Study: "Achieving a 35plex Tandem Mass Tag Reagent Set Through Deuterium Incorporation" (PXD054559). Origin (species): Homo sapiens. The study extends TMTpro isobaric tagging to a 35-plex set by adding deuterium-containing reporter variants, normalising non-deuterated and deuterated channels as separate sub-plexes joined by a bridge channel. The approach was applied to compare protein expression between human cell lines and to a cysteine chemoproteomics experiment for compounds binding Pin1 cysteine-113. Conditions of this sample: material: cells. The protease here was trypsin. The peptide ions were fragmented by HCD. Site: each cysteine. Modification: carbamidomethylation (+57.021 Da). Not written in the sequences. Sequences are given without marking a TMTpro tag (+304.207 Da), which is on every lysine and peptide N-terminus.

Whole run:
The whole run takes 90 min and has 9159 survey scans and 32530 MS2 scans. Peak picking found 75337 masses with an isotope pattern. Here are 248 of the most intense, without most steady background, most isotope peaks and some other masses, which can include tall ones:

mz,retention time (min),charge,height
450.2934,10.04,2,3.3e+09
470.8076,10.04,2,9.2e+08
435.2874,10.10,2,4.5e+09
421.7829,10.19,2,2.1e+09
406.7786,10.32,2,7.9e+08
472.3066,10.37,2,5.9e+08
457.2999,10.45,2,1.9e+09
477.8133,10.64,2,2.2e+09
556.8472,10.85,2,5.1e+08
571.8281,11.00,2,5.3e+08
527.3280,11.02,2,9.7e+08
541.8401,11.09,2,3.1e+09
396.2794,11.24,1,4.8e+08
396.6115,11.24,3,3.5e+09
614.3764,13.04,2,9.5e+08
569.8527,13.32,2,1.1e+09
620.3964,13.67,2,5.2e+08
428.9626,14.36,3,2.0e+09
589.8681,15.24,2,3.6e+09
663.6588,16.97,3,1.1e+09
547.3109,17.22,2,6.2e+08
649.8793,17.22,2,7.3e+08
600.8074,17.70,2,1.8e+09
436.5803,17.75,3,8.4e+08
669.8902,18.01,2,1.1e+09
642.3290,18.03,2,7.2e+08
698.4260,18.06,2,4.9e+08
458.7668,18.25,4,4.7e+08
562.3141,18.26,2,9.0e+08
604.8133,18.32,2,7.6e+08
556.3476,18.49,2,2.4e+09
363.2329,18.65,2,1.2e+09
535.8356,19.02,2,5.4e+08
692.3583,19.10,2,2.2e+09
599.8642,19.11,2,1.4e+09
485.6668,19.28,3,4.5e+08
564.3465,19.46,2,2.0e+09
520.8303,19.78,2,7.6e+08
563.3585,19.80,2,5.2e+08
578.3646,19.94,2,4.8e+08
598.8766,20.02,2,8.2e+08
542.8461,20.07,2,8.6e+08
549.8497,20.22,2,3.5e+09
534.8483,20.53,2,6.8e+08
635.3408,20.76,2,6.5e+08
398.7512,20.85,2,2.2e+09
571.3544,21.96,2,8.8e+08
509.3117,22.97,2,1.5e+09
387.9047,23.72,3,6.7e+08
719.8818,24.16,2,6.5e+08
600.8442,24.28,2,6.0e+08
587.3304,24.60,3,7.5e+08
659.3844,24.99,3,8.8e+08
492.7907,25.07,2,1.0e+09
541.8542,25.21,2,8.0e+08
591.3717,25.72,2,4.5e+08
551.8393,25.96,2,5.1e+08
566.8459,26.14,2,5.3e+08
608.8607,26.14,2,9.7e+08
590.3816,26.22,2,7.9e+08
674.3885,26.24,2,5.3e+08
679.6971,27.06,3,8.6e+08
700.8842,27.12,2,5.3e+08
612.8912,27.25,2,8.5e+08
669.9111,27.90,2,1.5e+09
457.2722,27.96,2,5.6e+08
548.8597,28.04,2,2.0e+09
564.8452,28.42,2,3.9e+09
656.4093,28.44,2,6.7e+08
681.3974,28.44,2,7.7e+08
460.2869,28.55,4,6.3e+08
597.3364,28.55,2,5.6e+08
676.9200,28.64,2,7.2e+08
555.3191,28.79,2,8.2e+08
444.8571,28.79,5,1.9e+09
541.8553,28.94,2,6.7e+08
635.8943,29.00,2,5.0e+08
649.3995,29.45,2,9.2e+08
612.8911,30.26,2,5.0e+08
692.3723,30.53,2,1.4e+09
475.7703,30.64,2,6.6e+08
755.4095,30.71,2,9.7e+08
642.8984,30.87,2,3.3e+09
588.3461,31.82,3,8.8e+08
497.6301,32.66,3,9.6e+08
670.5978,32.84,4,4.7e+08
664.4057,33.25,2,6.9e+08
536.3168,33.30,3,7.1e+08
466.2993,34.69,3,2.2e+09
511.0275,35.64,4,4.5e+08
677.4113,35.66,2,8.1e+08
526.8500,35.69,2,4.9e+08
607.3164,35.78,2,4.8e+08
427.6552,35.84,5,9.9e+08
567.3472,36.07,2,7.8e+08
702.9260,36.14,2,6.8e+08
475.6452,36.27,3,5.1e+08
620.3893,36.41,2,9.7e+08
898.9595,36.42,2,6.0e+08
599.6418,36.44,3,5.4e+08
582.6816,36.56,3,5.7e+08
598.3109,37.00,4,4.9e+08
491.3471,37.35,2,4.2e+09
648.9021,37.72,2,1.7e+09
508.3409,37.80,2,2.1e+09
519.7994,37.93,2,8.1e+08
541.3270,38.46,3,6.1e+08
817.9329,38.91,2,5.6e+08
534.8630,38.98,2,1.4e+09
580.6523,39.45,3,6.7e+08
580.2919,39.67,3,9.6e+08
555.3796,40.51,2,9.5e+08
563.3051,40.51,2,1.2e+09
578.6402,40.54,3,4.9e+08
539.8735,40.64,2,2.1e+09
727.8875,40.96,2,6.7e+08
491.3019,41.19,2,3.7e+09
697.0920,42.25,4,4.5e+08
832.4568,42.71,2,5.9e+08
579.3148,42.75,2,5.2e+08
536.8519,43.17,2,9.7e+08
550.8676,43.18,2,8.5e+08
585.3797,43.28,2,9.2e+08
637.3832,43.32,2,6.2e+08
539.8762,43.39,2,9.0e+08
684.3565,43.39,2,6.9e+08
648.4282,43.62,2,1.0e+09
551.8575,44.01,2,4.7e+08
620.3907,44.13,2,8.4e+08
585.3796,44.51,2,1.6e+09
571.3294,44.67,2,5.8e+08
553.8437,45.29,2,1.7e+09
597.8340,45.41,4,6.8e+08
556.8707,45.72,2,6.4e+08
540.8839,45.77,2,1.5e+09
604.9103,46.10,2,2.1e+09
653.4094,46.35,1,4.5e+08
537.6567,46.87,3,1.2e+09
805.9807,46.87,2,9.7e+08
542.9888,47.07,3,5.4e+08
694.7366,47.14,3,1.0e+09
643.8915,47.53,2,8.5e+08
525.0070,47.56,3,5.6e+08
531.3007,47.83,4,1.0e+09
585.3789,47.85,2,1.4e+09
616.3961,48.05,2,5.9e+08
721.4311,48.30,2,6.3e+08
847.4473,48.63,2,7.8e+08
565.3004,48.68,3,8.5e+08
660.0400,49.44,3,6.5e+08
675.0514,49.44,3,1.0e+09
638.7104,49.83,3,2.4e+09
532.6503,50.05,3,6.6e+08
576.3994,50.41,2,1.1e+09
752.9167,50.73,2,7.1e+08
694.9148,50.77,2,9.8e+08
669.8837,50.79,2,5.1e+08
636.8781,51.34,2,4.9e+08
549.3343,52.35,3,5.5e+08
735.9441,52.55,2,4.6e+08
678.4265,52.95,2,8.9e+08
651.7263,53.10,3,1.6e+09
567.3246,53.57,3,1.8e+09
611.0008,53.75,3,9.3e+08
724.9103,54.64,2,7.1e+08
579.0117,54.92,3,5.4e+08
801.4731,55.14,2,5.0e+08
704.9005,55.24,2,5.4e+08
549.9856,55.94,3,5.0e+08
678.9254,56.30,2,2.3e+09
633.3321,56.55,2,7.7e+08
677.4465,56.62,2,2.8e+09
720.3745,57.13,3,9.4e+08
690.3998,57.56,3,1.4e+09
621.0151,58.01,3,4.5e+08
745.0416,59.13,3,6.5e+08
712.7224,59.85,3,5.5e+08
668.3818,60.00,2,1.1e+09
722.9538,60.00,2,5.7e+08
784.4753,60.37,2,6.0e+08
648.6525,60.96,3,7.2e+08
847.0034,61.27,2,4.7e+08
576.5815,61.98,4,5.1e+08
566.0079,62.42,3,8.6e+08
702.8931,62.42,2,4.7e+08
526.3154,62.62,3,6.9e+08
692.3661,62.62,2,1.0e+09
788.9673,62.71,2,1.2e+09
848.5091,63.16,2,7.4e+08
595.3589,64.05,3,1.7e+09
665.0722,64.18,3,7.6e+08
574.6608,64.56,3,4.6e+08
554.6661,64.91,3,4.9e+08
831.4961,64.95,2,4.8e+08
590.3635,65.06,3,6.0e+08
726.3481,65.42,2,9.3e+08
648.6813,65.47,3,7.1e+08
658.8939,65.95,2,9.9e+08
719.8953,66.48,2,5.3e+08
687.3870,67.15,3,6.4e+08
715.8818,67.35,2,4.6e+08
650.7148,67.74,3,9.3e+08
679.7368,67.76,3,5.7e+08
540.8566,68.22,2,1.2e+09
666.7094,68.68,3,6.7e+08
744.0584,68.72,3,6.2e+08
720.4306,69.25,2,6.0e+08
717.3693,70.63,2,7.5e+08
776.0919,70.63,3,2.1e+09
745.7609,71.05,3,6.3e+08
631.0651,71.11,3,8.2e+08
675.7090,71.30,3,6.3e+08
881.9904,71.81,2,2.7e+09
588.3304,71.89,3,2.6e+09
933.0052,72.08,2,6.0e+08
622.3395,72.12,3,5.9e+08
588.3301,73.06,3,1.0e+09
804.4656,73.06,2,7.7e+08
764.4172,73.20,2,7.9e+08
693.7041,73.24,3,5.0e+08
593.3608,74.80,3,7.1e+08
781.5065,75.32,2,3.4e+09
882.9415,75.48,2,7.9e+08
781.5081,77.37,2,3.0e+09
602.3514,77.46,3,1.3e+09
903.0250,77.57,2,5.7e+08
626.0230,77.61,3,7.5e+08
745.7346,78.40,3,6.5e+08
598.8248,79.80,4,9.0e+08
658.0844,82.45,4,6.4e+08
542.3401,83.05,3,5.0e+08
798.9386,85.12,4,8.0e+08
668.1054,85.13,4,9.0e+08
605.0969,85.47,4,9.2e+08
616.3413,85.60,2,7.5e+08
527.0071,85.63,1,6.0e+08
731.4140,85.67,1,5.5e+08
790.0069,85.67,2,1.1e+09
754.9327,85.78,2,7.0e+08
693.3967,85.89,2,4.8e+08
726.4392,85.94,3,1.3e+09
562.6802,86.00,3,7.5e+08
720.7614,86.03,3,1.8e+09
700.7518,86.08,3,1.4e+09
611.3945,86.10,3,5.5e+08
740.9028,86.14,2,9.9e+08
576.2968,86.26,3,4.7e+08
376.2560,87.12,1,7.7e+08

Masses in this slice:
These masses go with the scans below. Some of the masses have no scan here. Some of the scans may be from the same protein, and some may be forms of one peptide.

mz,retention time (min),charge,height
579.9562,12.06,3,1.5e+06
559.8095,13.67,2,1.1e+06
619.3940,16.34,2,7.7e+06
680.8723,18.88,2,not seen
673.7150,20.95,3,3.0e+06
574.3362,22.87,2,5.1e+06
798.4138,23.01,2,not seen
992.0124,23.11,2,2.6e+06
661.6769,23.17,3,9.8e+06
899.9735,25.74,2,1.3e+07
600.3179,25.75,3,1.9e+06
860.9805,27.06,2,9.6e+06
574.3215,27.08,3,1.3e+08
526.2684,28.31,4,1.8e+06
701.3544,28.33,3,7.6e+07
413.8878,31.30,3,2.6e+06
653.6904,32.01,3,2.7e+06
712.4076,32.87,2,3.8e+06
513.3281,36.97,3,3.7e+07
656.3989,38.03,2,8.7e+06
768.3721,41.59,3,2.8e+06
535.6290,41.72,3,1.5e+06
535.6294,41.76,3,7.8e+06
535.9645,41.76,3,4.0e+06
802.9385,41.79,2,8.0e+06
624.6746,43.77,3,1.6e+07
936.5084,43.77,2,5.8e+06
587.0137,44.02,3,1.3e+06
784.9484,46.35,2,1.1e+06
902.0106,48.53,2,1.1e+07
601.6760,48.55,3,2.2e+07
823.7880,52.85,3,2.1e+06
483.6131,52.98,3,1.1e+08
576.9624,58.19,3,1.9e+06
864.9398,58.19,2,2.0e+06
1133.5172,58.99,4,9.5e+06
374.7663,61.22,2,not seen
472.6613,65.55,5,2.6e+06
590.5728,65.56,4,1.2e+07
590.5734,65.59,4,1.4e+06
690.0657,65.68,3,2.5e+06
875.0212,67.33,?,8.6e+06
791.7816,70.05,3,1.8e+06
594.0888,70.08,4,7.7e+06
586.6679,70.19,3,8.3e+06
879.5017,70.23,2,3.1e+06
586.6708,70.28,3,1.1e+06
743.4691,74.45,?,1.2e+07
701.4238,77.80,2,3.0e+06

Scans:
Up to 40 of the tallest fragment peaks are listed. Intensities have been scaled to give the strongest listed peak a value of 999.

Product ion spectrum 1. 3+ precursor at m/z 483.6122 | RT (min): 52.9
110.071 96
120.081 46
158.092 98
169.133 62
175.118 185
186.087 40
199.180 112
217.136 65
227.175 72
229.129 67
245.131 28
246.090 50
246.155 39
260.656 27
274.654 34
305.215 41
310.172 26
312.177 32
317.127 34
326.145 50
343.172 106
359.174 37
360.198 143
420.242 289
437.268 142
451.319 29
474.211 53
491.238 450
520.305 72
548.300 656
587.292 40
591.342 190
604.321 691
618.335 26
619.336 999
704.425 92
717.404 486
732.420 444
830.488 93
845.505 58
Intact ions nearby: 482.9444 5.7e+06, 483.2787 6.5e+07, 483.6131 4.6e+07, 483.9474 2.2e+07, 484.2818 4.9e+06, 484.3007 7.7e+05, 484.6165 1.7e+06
Labelled peaks: 619.34 = b3 | 604.32 = y5 | 548.30 = b2 | 717.40 = y6 | 491.24 = y4 | 732.42 = b4 | 420.24 = b1 | 591.34 = a3 | 175.12 = y1 | 360.20 = y3 | 199.18 = LI-CO internal | 343.17 = y3-NH3 | 158.09 = y1-NH3 | 830.49 = y7 | 704.43 = a4 | 227.18 = LI internal | 520.31 = a2 | 229.13 = y2-NH3 | 217.14 = LM-CO internal | 845.51 = b5 | 474.21 = y4-NH3 | 246.09 = MN internal | 305.22 = intact tag | 186.09 = NA internal | 587.29 = y5-NH3 | 246.16 = y2 | 359.17 = LMN internal | 317.13 = MNA internal | 245.13 = LM internal
Candidates: {"DQALILMNAR": "near certain"}

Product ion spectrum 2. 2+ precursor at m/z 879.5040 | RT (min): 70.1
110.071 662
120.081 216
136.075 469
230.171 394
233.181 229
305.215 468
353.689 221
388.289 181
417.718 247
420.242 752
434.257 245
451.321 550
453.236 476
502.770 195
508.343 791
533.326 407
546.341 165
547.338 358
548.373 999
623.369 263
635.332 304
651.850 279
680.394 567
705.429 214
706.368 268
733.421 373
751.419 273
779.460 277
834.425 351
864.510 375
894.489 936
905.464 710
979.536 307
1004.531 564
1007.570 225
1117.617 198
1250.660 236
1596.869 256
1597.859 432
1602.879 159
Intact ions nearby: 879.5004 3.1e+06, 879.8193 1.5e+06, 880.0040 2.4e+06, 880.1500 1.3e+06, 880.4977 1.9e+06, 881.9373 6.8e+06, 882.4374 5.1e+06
Labelled peaks: 894.49 = b5 | 508.34 = y2 | 420.24 = b1 | 680.39 = b3 | 451.32 = y1 | 305.22 = intact tag | 533.33 = b2 | 864.51 = y5 | 733.42 = y4-H2O | 979.54 = y6 | 779.46 = b4 | 623.37 = y3 | 1250.66 = b8 | 1007.57 = b6 | 120.08 = imm. F | 1117.62 = b7-H2O
Candidates: {"DLFVDIQDGK": "near certain"}

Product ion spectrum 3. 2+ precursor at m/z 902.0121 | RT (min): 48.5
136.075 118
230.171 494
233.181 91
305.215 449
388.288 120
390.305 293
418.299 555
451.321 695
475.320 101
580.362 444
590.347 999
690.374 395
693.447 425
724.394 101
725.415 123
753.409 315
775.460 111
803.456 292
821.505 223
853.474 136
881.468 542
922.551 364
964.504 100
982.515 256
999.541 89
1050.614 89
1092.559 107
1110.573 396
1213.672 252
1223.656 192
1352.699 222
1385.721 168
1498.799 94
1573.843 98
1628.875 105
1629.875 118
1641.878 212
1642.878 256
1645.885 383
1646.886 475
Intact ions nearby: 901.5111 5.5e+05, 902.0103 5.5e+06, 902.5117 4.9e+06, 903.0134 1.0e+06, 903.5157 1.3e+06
Labelled peaks: 590.35 = b3 | 451.32 = y1 | 418.30 = b1 | 881.47 = b5 | 305.22 = intact tag | 580.36 = y2 | 693.45 = y3 | 1110.57 = b7 | 922.55 = y5 | 753.41 = b4 | 390.31 = a1 | 982.52 = b6 | 1213.67 = y7 | 821.51 = y4 | 1352.70 = b9 | 1223.66 = b8 | 1385.72 = y9 | 853.47 = a5 | 725.42 = a4 | 136.08 = imm. Y | 1092.56 = b7-H2O | 475.32 = b2 | 964.50 = b6-H2O | 1050.61 = y6
Candidates: {"LGDYQTQLEK": "near certain"}

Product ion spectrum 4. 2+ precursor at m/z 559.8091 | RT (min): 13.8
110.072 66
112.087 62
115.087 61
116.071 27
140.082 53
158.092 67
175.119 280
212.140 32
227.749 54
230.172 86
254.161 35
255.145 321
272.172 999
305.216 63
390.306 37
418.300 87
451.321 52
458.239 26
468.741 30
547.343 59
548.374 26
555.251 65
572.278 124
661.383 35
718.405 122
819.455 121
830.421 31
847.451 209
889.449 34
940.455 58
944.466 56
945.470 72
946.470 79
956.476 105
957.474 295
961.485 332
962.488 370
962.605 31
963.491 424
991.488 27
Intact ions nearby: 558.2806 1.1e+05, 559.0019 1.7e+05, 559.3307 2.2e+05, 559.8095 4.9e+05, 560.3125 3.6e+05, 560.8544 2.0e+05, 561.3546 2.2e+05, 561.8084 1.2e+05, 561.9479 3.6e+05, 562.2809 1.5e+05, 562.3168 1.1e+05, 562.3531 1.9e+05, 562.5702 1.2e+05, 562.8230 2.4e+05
Labelled peaks: 272.17 = y2 | 255.15 = y2-NH3 | 175.12 = y1 | 847.45 = b5 | 572.28 = y5 | 718.41 = b4 | 819.46 = a5 | 418.30 = b1 | 158.09 = y1-NH3 | 555.25 = y5-NH3 | 305.22 = intact tag | 112.09 = imm. R-NH3 | 547.34 = b2 | 390.31 = a1 | 254.16 = y2-H2O | 661.38 = b3 | 830.42 = b5-NH3 | 458.24 = y4
Candidates: {"LENGEPR": "near certain"}

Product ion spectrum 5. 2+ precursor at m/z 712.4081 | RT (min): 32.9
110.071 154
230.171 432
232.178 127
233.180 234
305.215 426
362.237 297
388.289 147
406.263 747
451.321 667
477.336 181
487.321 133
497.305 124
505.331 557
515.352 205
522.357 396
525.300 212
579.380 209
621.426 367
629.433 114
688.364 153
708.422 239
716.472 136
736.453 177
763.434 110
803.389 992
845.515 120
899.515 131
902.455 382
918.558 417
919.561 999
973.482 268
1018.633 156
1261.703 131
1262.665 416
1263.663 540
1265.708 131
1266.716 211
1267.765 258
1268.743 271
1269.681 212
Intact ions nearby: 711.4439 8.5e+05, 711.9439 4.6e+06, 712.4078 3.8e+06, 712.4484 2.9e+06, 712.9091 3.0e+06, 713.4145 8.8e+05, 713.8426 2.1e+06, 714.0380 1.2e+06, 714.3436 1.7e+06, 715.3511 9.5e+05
Labelled peaks: 803.39 = b4 | 451.32 = y1 | 505.33 = y2-NH3 | 305.22 = intact tag | 522.36 = y2 | 902.46 = b5 | 621.43 = y3 | 362.24 = b1 | 525.30 = b2 | 736.45 = y4 | 688.36 = b3 | 899.52 = y5 | 497.31 = a2
Candidates: {"GYYDVAK": "near certain"}

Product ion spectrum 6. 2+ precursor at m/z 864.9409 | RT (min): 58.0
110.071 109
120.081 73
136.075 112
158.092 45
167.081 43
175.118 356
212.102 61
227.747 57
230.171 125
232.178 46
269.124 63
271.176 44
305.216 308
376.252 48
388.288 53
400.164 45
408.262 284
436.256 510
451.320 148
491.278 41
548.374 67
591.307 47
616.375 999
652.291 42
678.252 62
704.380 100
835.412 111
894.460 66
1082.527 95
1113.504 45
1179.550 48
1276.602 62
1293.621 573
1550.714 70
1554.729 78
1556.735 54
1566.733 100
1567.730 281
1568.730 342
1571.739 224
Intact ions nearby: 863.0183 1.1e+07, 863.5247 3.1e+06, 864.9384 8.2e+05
Labelled peaks: 616.38 = y6 | 1293.62 = y12 | 436.26 = b1 | 175.12 = y1 | 305.22 = intact tag | 408.26 = a1 | 136.08 = imm. Y | 835.41 = b5 | 704.38 = b4 | 1082.53 = y10 | 894.46 = y8 | 269.12 = PNG internal | 678.25 = PNGMYD internal | 1276.60 = y12-NH3 | 212.10 = PN internal | 1179.55 = y11-NH3 | 400.16 = PNGM internal | 158.09 = y1-NH3 | 1113.50 = b7 | 271.18 = y2-NH3
Candidates: {"MPNGMYDGSALIR": "near certain"}

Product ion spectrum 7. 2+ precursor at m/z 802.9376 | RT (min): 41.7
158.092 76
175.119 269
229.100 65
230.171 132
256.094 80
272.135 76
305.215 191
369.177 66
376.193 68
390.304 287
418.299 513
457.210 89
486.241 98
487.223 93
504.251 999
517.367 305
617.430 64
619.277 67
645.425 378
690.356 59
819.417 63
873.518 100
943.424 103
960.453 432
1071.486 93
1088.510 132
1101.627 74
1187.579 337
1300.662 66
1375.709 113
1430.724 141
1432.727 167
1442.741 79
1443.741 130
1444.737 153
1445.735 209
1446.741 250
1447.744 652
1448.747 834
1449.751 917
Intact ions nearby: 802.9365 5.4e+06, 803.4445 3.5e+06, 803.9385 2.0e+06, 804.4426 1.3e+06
Labelled peaks: 504.25 = y4 | 418.30 = b1 | 960.45 = y8 | 645.43 = b3 | 1187.58 = y10 | 517.37 = b2 | 390.30 = a1 | 175.12 = y1 | 305.22 = intact tag | 1088.51 = y9 | 943.42 = y8-NH3 | 873.52 = b5 | 486.24 = y4-H2O | 487.22 = y4-NH3 | 1071.49 = y9-NH3 | 457.21 = PMID internal | 158.09 = y1-NH3 | 272.14 = y2-NH3 | 1101.63 = b7 | 376.19 = y3 | 619.28 = y5 | 229.10 = PM internal | 617.43 = a3
Candidates: {"IVQPMIDQSNR": "near certain"}

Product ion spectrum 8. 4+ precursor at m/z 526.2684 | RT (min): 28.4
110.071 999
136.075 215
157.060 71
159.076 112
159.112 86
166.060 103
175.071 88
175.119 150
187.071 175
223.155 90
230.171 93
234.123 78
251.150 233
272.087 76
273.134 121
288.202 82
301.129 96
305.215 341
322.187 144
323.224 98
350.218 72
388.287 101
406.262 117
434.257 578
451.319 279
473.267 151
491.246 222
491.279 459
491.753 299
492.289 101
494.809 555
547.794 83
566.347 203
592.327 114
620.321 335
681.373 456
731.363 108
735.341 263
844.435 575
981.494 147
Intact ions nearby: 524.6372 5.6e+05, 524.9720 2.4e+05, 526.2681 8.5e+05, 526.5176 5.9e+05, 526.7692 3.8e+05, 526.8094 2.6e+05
Labelled peaks: 110.07 = imm. H | 434.26 = b1 | 844.44 = y4 | 491.28 = b2 | 681.37 = y3 | 305.22 = intact tag | 620.32 = b3 | 451.32 = y1 | 735.34 = b4 | 251.15 = IH internal | 491.25 = y5^2 | 136.08 = imm. Y | 566.35 = y2 | 187.07 = GE internal | 473.27 = b2-H2O | 981.49 = y5 | 273.13 = HY-CO internal | 406.26 = a1 | 592.33 = a3 | 159.08 = GE-CO internal | 301.13 = HY internal | 223.16 = IH-CO internal | 175.07 = SS internal | 547.79 = y6^2 | 350.22 = VIH internal | 157.06 = SS-H2O internal
Candidates: {"EGEDSSVIHYDDK": "near certain"}

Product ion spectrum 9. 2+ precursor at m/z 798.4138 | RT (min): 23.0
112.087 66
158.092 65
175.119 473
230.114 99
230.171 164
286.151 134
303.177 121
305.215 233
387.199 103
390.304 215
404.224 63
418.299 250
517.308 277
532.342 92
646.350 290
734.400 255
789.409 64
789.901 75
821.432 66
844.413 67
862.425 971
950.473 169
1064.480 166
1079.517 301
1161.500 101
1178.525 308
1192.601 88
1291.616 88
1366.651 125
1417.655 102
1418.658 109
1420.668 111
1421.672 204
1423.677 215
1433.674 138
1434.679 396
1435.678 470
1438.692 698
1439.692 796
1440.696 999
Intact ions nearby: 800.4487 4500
Labelled peaks: 862.43 = y7 | 175.12 = y1 | 1178.53 = y10 | 1079.52 = b7 | 646.35 = y5 | 517.31 = y4 | 734.40 = b4 | 418.30 = b1 | 305.22 = intact tag | 390.30 = a1 | 950.47 = b6 | 1064.48 = y9 | 286.15 = y2-NH3 | 303.18 = y2 | 387.20 = y3-NH3 | 1161.50 = y10-NH3 | 230.11 = TQ internal | 532.34 = b2 | 1192.60 = b8 | 789.90 = parent-NH3^2 | 844.41 = y7-H2O | 112.09 = imm. R-NH3 | 821.43 = b5 | 158.09 = y1-NH3 | 789.41 = parent-H2O^2 | 404.22 = y3
Candidates: {"INSDSEELTQR": "near certain"}

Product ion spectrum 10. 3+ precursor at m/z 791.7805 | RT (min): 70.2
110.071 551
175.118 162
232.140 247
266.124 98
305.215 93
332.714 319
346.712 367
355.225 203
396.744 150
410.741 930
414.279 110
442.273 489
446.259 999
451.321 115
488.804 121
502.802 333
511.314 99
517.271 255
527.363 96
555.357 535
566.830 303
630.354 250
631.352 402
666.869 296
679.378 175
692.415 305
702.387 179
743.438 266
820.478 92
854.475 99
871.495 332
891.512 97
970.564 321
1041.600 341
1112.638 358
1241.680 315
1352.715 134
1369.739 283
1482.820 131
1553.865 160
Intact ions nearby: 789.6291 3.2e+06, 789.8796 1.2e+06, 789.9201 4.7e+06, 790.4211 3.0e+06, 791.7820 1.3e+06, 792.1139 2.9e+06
Labelled peaks: 446.26 = b5^2 | 410.74 = b4^2 | 110.07 = imm. H | 555.36 = b2 | 442.27 = b1 | 631.35 = b8^2 | 346.71 = b3^2 | 1112.64 = y11 | 1041.60 = y10 | 502.80 = b6^2 | 871.50 = y8 | 970.56 = y9 | 1241.68 = y12 | 692.42 = b3 | 566.83 = b7^2 | 666.87 = b9^2 | 1369.74 = y13 | 743.44 = y7 | 517.27 = y5 | 630.35 = y6 | 232.14 = y2 | 702.39 = b10^2 | 175.12 = y1 | 1553.87 = y15 | 1352.72 = y13-NH3 | 1482.82 = y14 | 414.28 = a1 | 854.48 = y8-NH3 | 266.12 = HQ internal | 891.51 = b5 | 527.36 = a2 | 305.22 = intact tag | 820.48 = b4
Candidates: {"HIHQALQEAAVQLLGVEGR": "near certain"}

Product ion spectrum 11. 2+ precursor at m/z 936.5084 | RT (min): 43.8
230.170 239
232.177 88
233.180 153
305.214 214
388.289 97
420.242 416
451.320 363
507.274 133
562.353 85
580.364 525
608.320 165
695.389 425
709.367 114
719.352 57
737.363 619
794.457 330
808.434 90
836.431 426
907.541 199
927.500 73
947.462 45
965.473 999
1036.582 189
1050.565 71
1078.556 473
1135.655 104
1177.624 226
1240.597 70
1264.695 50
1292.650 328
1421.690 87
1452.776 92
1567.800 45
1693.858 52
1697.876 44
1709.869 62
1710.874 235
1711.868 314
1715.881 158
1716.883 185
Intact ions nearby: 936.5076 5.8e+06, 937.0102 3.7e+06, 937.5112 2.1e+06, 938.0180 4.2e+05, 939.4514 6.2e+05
Labelled peaks: 965.47 = b6 | 737.36 = b4 | 580.36 = y2 | 1078.56 = b7 | 836.43 = b5 | 695.39 = y3 | 420.24 = b1 | 451.32 = y1 | 794.46 = y4 | 1292.65 = b9 | 1177.62 = b8 | 305.21 = intact tag | 907.54 = y5 | 1036.58 = y6 | 608.32 = b3 | 507.27 = b2 | 709.37 = a4 | 1135.66 = y7 | 1452.78 = y10 | 808.43 = a5 | 1421.69 = b10 | 562.35 = y2-H2O | 927.50 = parent-H2O^2 | 1050.57 = a7 | 719.35 = b4-H2O | 1264.70 = y8 | 947.46 = b6-H2O
Candidates: {"DSTEVEIVDEK": "near certain"}

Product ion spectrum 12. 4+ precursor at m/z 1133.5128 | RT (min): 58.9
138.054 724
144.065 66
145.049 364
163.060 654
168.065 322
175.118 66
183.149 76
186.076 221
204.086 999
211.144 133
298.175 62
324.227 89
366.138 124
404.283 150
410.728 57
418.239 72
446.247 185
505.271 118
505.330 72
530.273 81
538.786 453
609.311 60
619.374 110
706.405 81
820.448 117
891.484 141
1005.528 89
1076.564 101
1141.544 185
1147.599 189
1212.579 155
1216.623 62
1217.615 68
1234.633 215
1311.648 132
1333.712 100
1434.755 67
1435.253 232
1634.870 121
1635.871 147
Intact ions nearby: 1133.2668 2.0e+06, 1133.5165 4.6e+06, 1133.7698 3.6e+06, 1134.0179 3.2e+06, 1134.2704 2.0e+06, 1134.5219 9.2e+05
Labelled peaks: none made
Candidates: none found

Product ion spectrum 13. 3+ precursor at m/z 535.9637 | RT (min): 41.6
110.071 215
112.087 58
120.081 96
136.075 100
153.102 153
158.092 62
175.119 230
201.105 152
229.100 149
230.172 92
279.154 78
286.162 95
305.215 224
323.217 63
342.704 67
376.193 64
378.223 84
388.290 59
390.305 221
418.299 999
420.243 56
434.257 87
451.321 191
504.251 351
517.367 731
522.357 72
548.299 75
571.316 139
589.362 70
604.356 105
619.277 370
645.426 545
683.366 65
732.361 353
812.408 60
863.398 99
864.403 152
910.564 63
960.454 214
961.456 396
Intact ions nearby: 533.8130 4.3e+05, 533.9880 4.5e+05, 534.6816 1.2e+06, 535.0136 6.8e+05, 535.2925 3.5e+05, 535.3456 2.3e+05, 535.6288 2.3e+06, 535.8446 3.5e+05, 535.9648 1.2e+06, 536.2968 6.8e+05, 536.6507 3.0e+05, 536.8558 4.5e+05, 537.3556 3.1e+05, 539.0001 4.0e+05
Labelled peaks: 418.30 = b1 | 517.37 = b2 | 645.43 = b3 | 961.46 = y8 M+1 | 619.28 = y5 | 732.36 = y6 | 504.25 = y4 | 175.12 = y1 | 305.22 = intact tag | 390.31 = a1 | 960.45 = y8 | 201.11 = PM-CO internal | 864.40 = y7 M+1 | 229.10 = PM internal | 863.40 = y7 | 376.19 = y3 | 158.09 = y1-NH3 | 112.09 = imm. R-NH3
Candidates: {"IVQPMIDQSNR with an M+1 precursor": "near certain"}

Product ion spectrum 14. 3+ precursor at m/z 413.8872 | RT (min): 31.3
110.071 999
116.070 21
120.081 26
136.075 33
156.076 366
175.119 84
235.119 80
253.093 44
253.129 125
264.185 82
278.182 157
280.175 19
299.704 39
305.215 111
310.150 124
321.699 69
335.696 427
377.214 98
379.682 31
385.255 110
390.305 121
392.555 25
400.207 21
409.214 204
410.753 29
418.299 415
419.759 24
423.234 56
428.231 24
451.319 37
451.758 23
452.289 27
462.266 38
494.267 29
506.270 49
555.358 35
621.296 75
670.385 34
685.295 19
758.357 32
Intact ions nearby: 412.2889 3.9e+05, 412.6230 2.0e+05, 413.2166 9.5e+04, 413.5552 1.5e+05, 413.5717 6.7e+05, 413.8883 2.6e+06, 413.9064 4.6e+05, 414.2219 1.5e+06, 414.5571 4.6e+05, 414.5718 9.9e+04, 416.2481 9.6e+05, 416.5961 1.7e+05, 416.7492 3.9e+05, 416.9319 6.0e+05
Labelled peaks: 110.07 = imm. H | 335.70 = b3^2 | 418.30 = b1 | 156.08 = y1 | 409.21 = b4^2 | 278.18 = b2^2 | 253.13 = y2 | 310.15 = y3 | 390.31 = a1 | 305.22 = intact tag | 235.12 = y2-H2O | 621.30 = y6-CH4SO | 423.23 = y4 | 506.27 = y5-CH4SO | 253.09 = HD internal | 555.36 = b2 | 670.39 = b3 | 758.36 = y7-CH4SO | 494.27 = b6^2 | 392.56 = parent-CH4SO^3 | 400.21 = b4-H2O^2 | 685.30 = y6
Candidates: {"LHDM(ox)LGPH": "near certain"}

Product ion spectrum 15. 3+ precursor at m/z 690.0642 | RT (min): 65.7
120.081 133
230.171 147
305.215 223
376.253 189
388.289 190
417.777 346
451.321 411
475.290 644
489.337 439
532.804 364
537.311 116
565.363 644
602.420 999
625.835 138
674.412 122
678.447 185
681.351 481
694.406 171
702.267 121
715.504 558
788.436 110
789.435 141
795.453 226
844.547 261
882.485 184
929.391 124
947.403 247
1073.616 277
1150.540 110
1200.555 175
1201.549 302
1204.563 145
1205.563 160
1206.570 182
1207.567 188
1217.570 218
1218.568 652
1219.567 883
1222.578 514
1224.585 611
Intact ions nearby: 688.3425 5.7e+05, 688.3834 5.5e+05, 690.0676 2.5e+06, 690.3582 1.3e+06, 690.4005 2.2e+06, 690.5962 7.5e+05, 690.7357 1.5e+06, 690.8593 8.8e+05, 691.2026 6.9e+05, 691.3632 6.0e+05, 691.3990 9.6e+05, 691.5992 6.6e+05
Labelled peaks: 602.42 = b3 | 565.36 = y2 | 715.50 = b4 | 489.34 = b2 | 451.32 = y1 | 1073.62 = b7 | 844.55 = b5 | 795.45 = y4 | 305.22 = intact tag | 376.25 = b1 | 882.49 = y5 | 694.41 = y3
Candidates: {"AILLENDLSTENK": "near certain"}

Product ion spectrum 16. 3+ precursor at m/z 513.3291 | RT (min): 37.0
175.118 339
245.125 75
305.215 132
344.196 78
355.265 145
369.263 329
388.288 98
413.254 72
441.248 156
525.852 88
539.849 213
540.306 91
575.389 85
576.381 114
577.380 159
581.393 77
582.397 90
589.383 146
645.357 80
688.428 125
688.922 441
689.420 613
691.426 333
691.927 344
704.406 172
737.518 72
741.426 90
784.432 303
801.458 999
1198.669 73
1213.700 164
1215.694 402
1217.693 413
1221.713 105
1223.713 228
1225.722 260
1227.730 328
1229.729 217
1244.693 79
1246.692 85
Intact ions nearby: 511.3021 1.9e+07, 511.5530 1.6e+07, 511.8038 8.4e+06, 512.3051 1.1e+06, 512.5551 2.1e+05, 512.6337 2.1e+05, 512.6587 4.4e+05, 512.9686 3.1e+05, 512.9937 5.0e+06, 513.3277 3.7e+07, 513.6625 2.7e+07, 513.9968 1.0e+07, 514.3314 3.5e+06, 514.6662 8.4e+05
Labelled peaks: 801.46 = y7 | 175.12 = y1 | 369.26 = b1^2 | 784.43 = y7-NH3 | 539.85 = b4^2 | 704.41 = y6 | 441.25 = PPFV internal | 589.38 = b5^2 | 305.22 = intact tag | 344.20 = y3-NH3 | 245.13 = y2-NH3 | 737.52 = b1
Candidates: {"KPPFVVSR": "near certain"}

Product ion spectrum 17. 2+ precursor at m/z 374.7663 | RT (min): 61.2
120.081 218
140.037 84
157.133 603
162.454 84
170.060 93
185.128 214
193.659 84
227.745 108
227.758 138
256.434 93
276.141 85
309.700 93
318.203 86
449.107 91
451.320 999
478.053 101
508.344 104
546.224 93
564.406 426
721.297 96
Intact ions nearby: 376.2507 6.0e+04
Labelled peaks: none made
Candidates: no confident match

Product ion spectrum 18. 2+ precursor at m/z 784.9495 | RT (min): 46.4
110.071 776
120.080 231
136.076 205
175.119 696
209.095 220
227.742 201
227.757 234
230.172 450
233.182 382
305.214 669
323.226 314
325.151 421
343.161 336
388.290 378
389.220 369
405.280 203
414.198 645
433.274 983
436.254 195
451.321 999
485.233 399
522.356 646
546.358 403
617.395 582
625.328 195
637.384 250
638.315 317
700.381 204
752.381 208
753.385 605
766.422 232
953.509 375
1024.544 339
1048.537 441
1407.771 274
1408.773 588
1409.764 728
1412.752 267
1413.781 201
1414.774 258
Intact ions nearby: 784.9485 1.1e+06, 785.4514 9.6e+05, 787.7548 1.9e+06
Labelled peaks: 451.32 = y1 | 433.27 = b1 | 305.21 = intact tag | 522.36 = y2 | 617.40 = b3 | 546.36 = b2 | 637.38 = y3 | 766.42 = y4 | 405.28 = a1
Candidates: {"QLAWEDAK": "near certain"}

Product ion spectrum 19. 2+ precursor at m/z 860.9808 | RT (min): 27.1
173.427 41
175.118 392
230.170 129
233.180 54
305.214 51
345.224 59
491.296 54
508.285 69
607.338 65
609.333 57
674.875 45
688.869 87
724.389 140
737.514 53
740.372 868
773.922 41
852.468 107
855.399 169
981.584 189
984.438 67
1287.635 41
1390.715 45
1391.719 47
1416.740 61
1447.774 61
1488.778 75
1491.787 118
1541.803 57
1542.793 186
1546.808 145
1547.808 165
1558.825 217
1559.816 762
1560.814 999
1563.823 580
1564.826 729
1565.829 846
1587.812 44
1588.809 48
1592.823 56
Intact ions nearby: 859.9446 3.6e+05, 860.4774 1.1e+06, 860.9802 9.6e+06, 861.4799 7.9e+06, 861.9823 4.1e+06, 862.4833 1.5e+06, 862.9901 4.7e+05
Labelled peaks: 740.37 = y6 | 175.12 = y1 | 981.58 = b3 | 855.40 = y7 | 724.39 = b7^2 | 852.47 = parent-NH3^2 | 688.87 = b6^2 | 508.29 = y4 | 984.44 = y8 | 607.34 = b5^2 | 1447.77 = b7 | 345.22 = y3 | 609.33 = y5 | 737.51 = b1 | 305.21 = intact tag | 773.92 = b8^2
Candidates: {"KEDMTYAVR": "near certain"}

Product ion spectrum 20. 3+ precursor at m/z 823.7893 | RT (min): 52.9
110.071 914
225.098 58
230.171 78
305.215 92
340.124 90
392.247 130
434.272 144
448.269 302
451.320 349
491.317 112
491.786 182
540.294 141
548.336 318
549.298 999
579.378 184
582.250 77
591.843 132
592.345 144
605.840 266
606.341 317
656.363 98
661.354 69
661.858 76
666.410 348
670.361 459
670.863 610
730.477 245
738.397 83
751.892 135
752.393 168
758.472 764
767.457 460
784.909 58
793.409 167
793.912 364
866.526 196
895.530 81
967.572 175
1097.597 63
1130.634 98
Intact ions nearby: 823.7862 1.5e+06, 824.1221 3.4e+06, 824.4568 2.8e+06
Labelled peaks: 549.30 = b8^2 | 110.07 = imm. H | 758.47 = b5 | 670.86 = b10^2 M+1 | 767.46 = y4 | 670.36 = b10^2 | 451.32 = y1 | 666.41 = y3 | 548.34 = b3 | 606.34 = b9^2 M+1 | 448.27 = b6^2 | 605.84 = b9^2 | 730.48 = a5 | 866.53 = y5 | 579.38 = y2 | 491.79 = b7^2 | 967.57 = y6 | 752.39 = b11^2 M+1 | 793.41 = b12-H2O^2 | 540.29 = b8-H2O^2 | 751.89 = b11^2 | 392.25 = b1 | 491.32 = b2 | 1130.63 = y7 | 305.22 = intact tag | 340.12 = HSD internal | 895.53 = b6 | 661.86 = b10-H2O^2 M+1 | 661.35 = b10-H2O^2 | 1097.60 = b8 | 225.10 = HS internal
Candidates: {"SVGPLHSDLEYTVTSQK": "near certain"}

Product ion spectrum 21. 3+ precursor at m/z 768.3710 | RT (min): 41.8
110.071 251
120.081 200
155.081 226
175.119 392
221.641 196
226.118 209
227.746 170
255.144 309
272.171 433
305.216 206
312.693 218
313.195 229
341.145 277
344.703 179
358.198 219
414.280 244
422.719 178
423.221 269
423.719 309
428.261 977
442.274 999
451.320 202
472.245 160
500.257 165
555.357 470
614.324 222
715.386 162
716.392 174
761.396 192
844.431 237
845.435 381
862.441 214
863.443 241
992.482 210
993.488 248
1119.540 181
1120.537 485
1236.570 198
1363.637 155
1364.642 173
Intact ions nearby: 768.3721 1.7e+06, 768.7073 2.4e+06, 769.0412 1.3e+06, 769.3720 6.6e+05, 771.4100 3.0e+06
Labelled peaks: 442.27 = b1 | 428.26 = y4 | 555.36 = b2 | 272.17 = y2 | 175.12 = y1 | 255.14 = y2-NH3 | 341.15 = PGAD internal | 110.07 = imm. H | 414.28 = a1 | 844.43 = b4 | 155.08 = PG internal | 614.32 = y6 | 358.20 = b3^2 | 862.44 = y8 | 226.12 = PGA internal | 305.22 = intact tag | 120.08 = imm. F | 221.64 = b1^2 | 761.40 = y7 | 1119.54 = y11 | 422.72 = b4^2 | 715.39 = b3
Candidates: {"HLCEPGADGAETFADGVPR": "near certain"}

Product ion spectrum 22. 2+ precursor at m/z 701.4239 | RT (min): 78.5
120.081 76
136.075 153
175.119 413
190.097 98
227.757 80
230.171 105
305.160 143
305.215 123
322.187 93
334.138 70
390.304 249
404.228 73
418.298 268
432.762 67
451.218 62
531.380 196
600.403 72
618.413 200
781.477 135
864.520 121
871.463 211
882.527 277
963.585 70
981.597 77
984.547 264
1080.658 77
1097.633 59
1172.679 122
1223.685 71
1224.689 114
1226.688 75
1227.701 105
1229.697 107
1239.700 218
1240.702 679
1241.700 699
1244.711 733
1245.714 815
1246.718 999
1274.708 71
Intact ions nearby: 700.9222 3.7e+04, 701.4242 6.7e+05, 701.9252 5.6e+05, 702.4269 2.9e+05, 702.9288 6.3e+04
Labelled peaks: 175.12 = y1 | 882.53 = b5 | 418.30 = b1 | 984.55 = y8 | 390.30 = a1 | 871.46 = y7 | 618.41 = b3 | 531.38 = b2 | 136.08 = imm. Y | 305.16 = y2-NH3 | 781.48 = b4 | 305.22 = intact tag | 864.52 = b5-H2O | 322.19 = y2 | 981.60 = b6 | 1080.66 = b7 | 120.08 = imm. F | 404.23 = y3-NH3 | 600.40 = b3-H2O | 963.59 = b6-H2O | 451.22 = SYTV internal
Candidates: {"IISYTVVFR": "near certain"}

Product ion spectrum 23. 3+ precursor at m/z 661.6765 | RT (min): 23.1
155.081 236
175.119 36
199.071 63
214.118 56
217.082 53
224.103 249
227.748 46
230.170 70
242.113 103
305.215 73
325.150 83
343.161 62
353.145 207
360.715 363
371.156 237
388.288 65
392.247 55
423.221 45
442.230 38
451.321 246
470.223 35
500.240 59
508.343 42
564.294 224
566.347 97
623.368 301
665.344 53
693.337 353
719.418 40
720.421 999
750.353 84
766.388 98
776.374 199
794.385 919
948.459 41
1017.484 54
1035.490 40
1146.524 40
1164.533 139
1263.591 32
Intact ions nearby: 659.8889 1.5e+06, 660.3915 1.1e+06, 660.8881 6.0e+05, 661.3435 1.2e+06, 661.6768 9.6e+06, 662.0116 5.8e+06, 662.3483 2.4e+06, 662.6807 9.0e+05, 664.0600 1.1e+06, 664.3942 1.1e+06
Labelled peaks: 720.42 = y4 | 794.39 = b5 | 360.72 = y4^2 | 693.34 = b4 | 623.37 = y3 | 224.10 = PGS-H2O internal | 451.32 = y1 | 371.16 = PGSE internal | 155.08 = PG internal | 564.29 = b3 | 776.37 = b5-H2O | 1164.53 = b9 | 242.11 = PGS internal | 766.39 = a5 | 566.35 = y2 | 305.22 = intact tag | 199.07 = SE-H2O internal | 343.16 = TPGS internal | 392.25 = b1 | 1017.48 = b8-H2O | 217.08 = SE internal | 665.34 = a4 | 948.46 = b7 | 1146.52 = b9-H2O | 1035.49 = b8 | 470.22 = PGSEV internal | 1263.59 = b10
Candidates: {"SGDETPGSEVPGDK": "near certain"}

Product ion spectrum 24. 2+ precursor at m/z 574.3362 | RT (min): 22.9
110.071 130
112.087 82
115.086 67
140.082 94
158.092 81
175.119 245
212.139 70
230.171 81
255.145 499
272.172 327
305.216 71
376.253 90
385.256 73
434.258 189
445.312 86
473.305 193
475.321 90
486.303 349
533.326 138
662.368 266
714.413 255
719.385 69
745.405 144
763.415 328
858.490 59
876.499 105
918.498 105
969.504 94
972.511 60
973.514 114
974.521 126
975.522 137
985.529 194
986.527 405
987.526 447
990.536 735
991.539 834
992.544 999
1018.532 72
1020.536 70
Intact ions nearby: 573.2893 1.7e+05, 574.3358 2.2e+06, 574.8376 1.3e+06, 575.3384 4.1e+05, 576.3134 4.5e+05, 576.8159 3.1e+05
Labelled peaks: 255.15 = y2-NH3 | 486.30 = y4 | 763.42 = b4 | 272.17 = y2 | 662.37 = b3 | 714.41 = y6 | 175.12 = y1 | 434.26 = b1 | 745.41 = b4-H2O | 533.33 = b2 | 876.50 = b5 | 112.09 = imm. R-NH3 | 158.09 = y1-NH3 | 385.26 = y3 | 305.22 = intact tag | 858.49 = b5-H2O
Candidates: {"EVETLPR": "near certain"}

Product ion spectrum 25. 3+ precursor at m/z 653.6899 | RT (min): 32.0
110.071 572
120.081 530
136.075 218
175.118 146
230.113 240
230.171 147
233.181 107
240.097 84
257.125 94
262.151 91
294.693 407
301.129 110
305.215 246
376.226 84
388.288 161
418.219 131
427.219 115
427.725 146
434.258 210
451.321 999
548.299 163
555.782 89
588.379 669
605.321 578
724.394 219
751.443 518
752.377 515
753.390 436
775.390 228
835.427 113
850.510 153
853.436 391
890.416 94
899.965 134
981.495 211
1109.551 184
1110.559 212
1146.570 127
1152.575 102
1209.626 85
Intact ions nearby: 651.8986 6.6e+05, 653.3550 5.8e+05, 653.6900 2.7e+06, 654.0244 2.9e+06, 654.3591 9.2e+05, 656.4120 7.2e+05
Labelled peaks: 451.32 = y1 | 588.38 = y2 | 605.32 = b3 | 110.07 = imm. H | 120.08 = imm. F | 751.44 = y3 | 294.69 = y2^2 | 853.44 = b5 | 305.22 = intact tag | 230.11 = TQ internal | 136.08 = imm. Y | 1110.56 = b7 M+1 | 981.50 = b6 | 434.26 = b1 | 1109.55 = b7 | 548.30 = b2 | 850.51 = y4 | 835.43 = b5-H2O | 301.13 = YH internal | 257.13 = QQ internal | 376.23 = y3^2
Candidates: {"ENGFTQQVYHK": "near certain"}

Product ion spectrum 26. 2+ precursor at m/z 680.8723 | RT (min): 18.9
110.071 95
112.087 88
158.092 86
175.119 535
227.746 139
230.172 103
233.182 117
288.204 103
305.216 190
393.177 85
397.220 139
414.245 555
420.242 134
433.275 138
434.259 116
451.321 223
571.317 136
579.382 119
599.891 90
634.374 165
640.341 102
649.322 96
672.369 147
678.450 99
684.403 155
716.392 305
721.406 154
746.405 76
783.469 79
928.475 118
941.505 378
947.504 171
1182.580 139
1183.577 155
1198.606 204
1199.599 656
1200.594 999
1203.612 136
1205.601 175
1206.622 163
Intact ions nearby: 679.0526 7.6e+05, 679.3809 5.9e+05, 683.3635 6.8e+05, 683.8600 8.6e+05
Labelled peaks: 414.25 = y4 | 175.12 = y1 | 941.51 = y9 | 305.22 = intact tag | 947.50 = b6 | 634.37 = b3 | 721.41 = b4 | 397.22 = y4-NH3 | 420.24 = b1 | 640.34 = y6 | 112.09 = imm. R-NH3 | 158.09 = y1-NH3
Candidates: {"DTLSPEPAAR": "near certain"}

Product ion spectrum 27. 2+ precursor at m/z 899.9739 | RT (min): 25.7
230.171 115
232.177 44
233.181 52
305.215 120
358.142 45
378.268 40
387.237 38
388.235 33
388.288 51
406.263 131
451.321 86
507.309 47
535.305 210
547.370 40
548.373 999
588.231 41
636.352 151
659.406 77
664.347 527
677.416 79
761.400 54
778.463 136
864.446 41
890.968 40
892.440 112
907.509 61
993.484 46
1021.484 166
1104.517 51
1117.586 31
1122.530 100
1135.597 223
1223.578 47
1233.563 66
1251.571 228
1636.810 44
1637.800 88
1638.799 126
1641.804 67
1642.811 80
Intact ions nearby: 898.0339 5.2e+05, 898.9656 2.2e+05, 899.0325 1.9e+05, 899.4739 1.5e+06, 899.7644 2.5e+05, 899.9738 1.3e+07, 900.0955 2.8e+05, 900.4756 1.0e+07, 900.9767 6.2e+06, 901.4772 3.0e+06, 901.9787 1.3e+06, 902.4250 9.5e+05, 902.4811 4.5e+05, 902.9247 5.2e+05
Labelled peaks: 548.37 = y2 | 664.35 = b3 | 1251.57 = b8 | 1135.60 = y7 | 535.31 = b2 | 1021.48 = b6 | 636.35 = a3 | 778.46 = y4 | 406.26 = b1 | 305.22 = intact tag | 892.44 = b5 | 1122.53 = b7 | 451.32 = y1 | 677.42 = y3 | 659.41 = y3-H2O | 1233.56 = b8-H2O | 907.51 = y5 | 761.40 = b4 | 1104.52 = b7-H2O | 1223.58 = a8 | 507.31 = a2 | 993.48 = a6 | 358.14 = EPM internal | 864.45 = a5 | 588.23 = PMETE internal | 890.97 = parent-H2O^2 | 378.27 = a1 | 1117.59 = y7-H2O
Candidates: {"TEEPMETEPK": "near certain"}

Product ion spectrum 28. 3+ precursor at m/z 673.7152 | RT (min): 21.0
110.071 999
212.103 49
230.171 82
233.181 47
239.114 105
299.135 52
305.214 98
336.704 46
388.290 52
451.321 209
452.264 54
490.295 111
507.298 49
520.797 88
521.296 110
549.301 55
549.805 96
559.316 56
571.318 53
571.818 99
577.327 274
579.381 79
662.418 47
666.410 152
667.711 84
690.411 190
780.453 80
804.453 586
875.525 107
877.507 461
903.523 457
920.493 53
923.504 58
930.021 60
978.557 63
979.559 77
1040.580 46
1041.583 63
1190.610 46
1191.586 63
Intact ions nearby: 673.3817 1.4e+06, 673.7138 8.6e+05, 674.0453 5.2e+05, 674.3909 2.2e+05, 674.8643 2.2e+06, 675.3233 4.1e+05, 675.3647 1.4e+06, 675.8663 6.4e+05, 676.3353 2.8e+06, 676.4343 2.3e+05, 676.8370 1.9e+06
Labelled peaks: 110.07 = imm. H | 804.45 = b5 | 877.51 = y5 | 903.52 = b6 | 577.33 = b3 | 451.32 = y1 | 690.41 = b4 | 666.41 = y3 | 490.30 = b2 | 521.30 = b7^2 M+1 | 875.53 = a6 | 239.11 = HT internal | 571.82 = b8^2 M+1 | 305.21 = intact tag | 549.81 = y7-H2O^2 M+1 | 520.80 = b7^2 | 667.71 = parent-NH3^3 | 780.45 = y4 | 579.38 = y2 | 979.56 = y6 M+1 | 1041.58 = b7 M+1 | 978.56 = y6 | 559.32 = b3-H2O | 549.30 = y7-H2O^2 | 571.32 = b8^2 | 299.14 = PNS internal | 212.10 = PN internal | 662.42 = a4 | 1040.58 = b7
Candidates: {"GQSINVHTPNSQK with an M+1 precursor": "near certain"}

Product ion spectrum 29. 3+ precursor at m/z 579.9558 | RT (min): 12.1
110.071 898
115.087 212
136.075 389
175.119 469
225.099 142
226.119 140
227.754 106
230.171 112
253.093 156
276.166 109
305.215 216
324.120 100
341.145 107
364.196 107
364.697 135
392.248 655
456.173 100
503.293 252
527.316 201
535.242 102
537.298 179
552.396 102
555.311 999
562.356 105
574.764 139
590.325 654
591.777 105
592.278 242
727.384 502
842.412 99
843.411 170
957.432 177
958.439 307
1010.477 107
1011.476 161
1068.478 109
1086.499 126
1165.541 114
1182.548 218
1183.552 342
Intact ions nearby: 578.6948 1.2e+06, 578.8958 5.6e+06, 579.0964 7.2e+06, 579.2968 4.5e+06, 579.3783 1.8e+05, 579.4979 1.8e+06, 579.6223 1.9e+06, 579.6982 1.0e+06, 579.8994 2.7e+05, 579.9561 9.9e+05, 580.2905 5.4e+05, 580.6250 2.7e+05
Labelled peaks: 555.31 = b2 | 110.07 = imm. H | 392.25 = b1 | 590.33 = y5 | 727.38 = y6 | 175.12 = y1 | 136.08 = imm. Y | 1183.55 = y10 M+1 | 958.44 = y8 M+1 | 503.29 = y4 | 592.28 = y10^2 M+1 | 1182.55 = y10 | 305.22 = intact tag | 527.32 = a2 | 537.30 = b2-H2O | 957.43 = y8 | 843.41 = y7 M+1 | 1011.48 = b6 M+1 | 253.09 = DH internal | 225.10 = HS internal | 226.12 = PQ internal | 364.70 = y6^2 M+1 | 276.17 = y2 | 1068.48 = y9-NH3 | 364.20 = y6^2 | 341.15 = PQD internal | 1010.48 = b6 | 591.78 = y10^2 | 456.17 = PQDD internal | 842.41 = y7
Candidates: {"SYPQDDHSNLTR with an M+1 precursor": "near certain"}

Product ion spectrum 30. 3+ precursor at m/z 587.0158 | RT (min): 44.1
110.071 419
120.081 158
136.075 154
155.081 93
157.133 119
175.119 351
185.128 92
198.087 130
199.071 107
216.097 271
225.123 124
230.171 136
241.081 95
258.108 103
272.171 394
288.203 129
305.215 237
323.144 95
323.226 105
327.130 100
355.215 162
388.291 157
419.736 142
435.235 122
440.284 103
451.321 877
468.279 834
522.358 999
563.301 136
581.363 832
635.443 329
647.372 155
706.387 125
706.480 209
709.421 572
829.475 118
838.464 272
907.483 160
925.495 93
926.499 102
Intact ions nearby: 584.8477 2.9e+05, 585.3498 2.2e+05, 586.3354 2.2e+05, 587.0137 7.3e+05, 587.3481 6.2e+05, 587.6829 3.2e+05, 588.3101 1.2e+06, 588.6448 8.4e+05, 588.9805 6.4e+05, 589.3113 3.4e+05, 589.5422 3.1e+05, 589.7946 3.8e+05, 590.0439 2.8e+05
Labelled peaks: 522.36 = y2 | 451.32 = y1 | 468.28 = b1 | 581.36 = b2 | 709.42 = b3 | 635.44 = y3 | 838.46 = b4 | 216.10 = SQ internal | 305.22 = intact tag | 706.48 = y4 | 907.48 = b5-H2O | 136.08 = imm. Y | 198.09 = SQ-H2O internal | 157.13 = AL-CO internal | 440.28 = a1 | 258.11 = QE internal | 926.50 = b5 M+1 | 925.50 = b5 | 185.13 = AL internal
Candidates: {"YIQESQALAK": "near certain"}

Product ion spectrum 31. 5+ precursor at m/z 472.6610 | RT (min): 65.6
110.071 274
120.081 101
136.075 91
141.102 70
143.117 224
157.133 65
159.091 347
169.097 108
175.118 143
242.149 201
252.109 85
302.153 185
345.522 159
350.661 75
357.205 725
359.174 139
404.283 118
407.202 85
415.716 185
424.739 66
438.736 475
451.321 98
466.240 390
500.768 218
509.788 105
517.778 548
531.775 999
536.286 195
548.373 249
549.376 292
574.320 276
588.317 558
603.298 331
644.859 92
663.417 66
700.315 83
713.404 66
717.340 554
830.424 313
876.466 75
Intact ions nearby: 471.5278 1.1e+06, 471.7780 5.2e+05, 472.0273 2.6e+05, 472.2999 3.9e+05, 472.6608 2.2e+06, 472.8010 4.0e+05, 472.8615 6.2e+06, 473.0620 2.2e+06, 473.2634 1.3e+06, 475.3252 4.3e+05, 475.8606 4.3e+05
Labelled peaks: 531.78 = b5^2 | 357.21 = b3^2 | 588.32 = b6^2 | 717.34 = y6 | 438.74 = b4^2 | 466.24 = y4 | 159.09 = imm. W | 603.30 = y5 | 830.42 = y7 | 110.07 = imm. H | 500.77 = y9^2 | 242.15 = LAG internal | 536.29 = y10^2 | 415.72 = y7^2 | 302.15 = y5^2 | 175.12 = y1 | 359.17 = y6^2 | 644.86 = b7^2 | 136.08 = imm. Y | 252.11 = NH internal | 407.20 = y7-NH3^2 | 700.32 = y6-NH3 | 350.66 = y6-NH3^2 | 876.47 = b4 | 713.40 = b3
Candidates: {"RHDYWLLAGIINHGYAR": "near certain"}

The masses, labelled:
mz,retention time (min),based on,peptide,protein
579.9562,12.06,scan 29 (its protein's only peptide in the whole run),SYPQDDHSNLTR with an M+1 precursor,FARS2 (rests on one peptide)
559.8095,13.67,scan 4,LENGEPR,PTPRF
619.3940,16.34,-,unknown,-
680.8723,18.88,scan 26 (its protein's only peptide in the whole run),DTLSPEPAAR,NPW (rests on one peptide)
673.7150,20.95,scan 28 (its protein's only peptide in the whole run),GQSINVHTPNSQK with an M+1 precursor,VRK2 (rests on one peptide)
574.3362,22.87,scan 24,EVETLPR,UTRN
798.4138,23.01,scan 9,INSDSEELTQR,UTRN
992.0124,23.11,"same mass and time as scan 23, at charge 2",SGDETPGSEVPGDK,HNRNPUL2
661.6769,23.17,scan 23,SGDETPGSEVPGDK,HNRNPUL2
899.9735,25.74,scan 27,TEEPMETEPK,CHD4
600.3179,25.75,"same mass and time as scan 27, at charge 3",TEEPMETEPK,CHD4
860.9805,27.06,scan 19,KEDMTYAVR,SRSF1
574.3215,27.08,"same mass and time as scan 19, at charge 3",KEDMTYAVR,SRSF1
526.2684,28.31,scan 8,EGEDSSVIHYDDK,CHD4
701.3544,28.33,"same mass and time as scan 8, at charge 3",EGEDSSVIHYDDK,CHD4
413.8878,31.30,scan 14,LHDM(ox)LGPH,CHD4
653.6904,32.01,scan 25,ENGFTQQVYHK,LARP1B
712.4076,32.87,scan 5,GYYDVAK,ANKRD11 (or a close relative)
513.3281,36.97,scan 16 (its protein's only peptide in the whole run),KPPFVVSR,MTO1 (rests on one peptide)
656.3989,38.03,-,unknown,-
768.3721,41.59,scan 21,HLCEPGADGAETFADGVPR,CHD4 (or a close relative)
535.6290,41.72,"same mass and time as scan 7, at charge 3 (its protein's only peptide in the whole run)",IVQPMIDQSNR,MEIS3P1 (or a close relative) (rests on one peptide)
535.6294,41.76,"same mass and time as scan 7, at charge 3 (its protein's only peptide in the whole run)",IVQPMIDQSNR,MEIS3P1 (or a close relative) (rests on one peptide)
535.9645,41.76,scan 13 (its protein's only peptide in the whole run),IVQPMIDQSNR with an M+1 precursor,MEIS3P1 (or a close relative) (rests on one peptide)
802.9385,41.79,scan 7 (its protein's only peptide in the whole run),IVQPMIDQSNR,MEIS3P1 (or a close relative) (rests on one peptide)
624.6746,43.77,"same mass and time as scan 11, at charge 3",DSTEVEIVDEK,LARP1B
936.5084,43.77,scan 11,DSTEVEIVDEK,LARP1B
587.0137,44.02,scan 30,YIQESQALAK,AFP
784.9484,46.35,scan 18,QLAWEDAK,LARP1B
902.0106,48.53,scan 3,LGDYQTQLEK,UTRN
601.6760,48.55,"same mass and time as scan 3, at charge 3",LGDYQTQLEK,UTRN
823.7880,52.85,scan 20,SVGPLHSDLEYTVTSQK,NOMO1 (or a close relative)
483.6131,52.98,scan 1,DQALILMNAR,UTRN
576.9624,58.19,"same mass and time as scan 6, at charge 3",MPNGMYDGSALIR,CHD4
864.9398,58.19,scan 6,MPNGMYDGSALIR,CHD4
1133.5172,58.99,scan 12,unknown,-
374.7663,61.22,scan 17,unknown,-
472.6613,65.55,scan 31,RHDYWLLAGIINHGYAR,CHD4
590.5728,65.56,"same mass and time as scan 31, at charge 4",RHDYWLLAGIINHGYAR,CHD4
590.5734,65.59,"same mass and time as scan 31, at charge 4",RHDYWLLAGIINHGYAR,CHD4
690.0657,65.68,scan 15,AILLENDLSTENK,ANKRD11
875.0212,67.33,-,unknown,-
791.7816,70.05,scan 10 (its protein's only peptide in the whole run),HIHQALQEAAVQLLGVEGR,FARS2 (rests on one peptide)
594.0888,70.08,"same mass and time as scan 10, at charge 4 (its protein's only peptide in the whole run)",HIHQALQEAAVQLLGVEGR,FARS2 (rests on one peptide)
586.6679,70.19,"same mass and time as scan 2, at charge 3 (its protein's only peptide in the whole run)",DLFVDIQDGK,CLMN (rests on one peptide)
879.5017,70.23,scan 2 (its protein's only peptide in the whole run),DLFVDIQDGK,CLMN (rests on one peptide)
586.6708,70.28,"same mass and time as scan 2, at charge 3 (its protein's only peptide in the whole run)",DLFVDIQDGK,CLMN (rests on one peptide)
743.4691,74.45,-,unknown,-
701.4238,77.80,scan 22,IISYTVVFR,PTPRF

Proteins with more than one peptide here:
- Scans 1, 3, 9 and 24: 4 peptides of Utrophin (UTRN, P46939). These scans cover residues 265-271, 610-620, 1099-1108 and 1709-1718 of its 3433 residues.
- Scans 4 and 22: 2 peptides of Receptor-type tyrosine-protein phosphatase F (PTPRF, P10586). These scans cover residues 751-757 and 948-956 of its 1907 residues.
- Scans 5 and 15: 2 peptides of Ankyrin repeat domain-containing protein 11 (ANKRD11, Q6UB99). These scans cover residues 212-218 and 671-683 of its 2663 residues. 1 of the peptides could also come from a close relative.
- Scans 6, 8, 14, 21, 27 and 31: 6 peptides of Chromodomain-helicase-DNA-binding protein 4 (CHD4, Q14839). These scans cover residues 946-953, 1035-1047, 1240-1252, 1466-1484, 1627-1636 and 1732-1748 of its 1912 residues. 1 of the peptides could also come from a close relative.
- Scans 10 and 29: 2 peptides of Phenylalanine--tRNA ligase, mitochondrial (FARS2, O95363). These scans cover residues 57-68 and 432-450 of its 451 residues.
- Scans 11, 18 and 25: 3 peptides of La-related protein 1B (LARP1B, Q659C4). These scans cover residues 275-285, 704-714 and 759-766 of its 914 residues.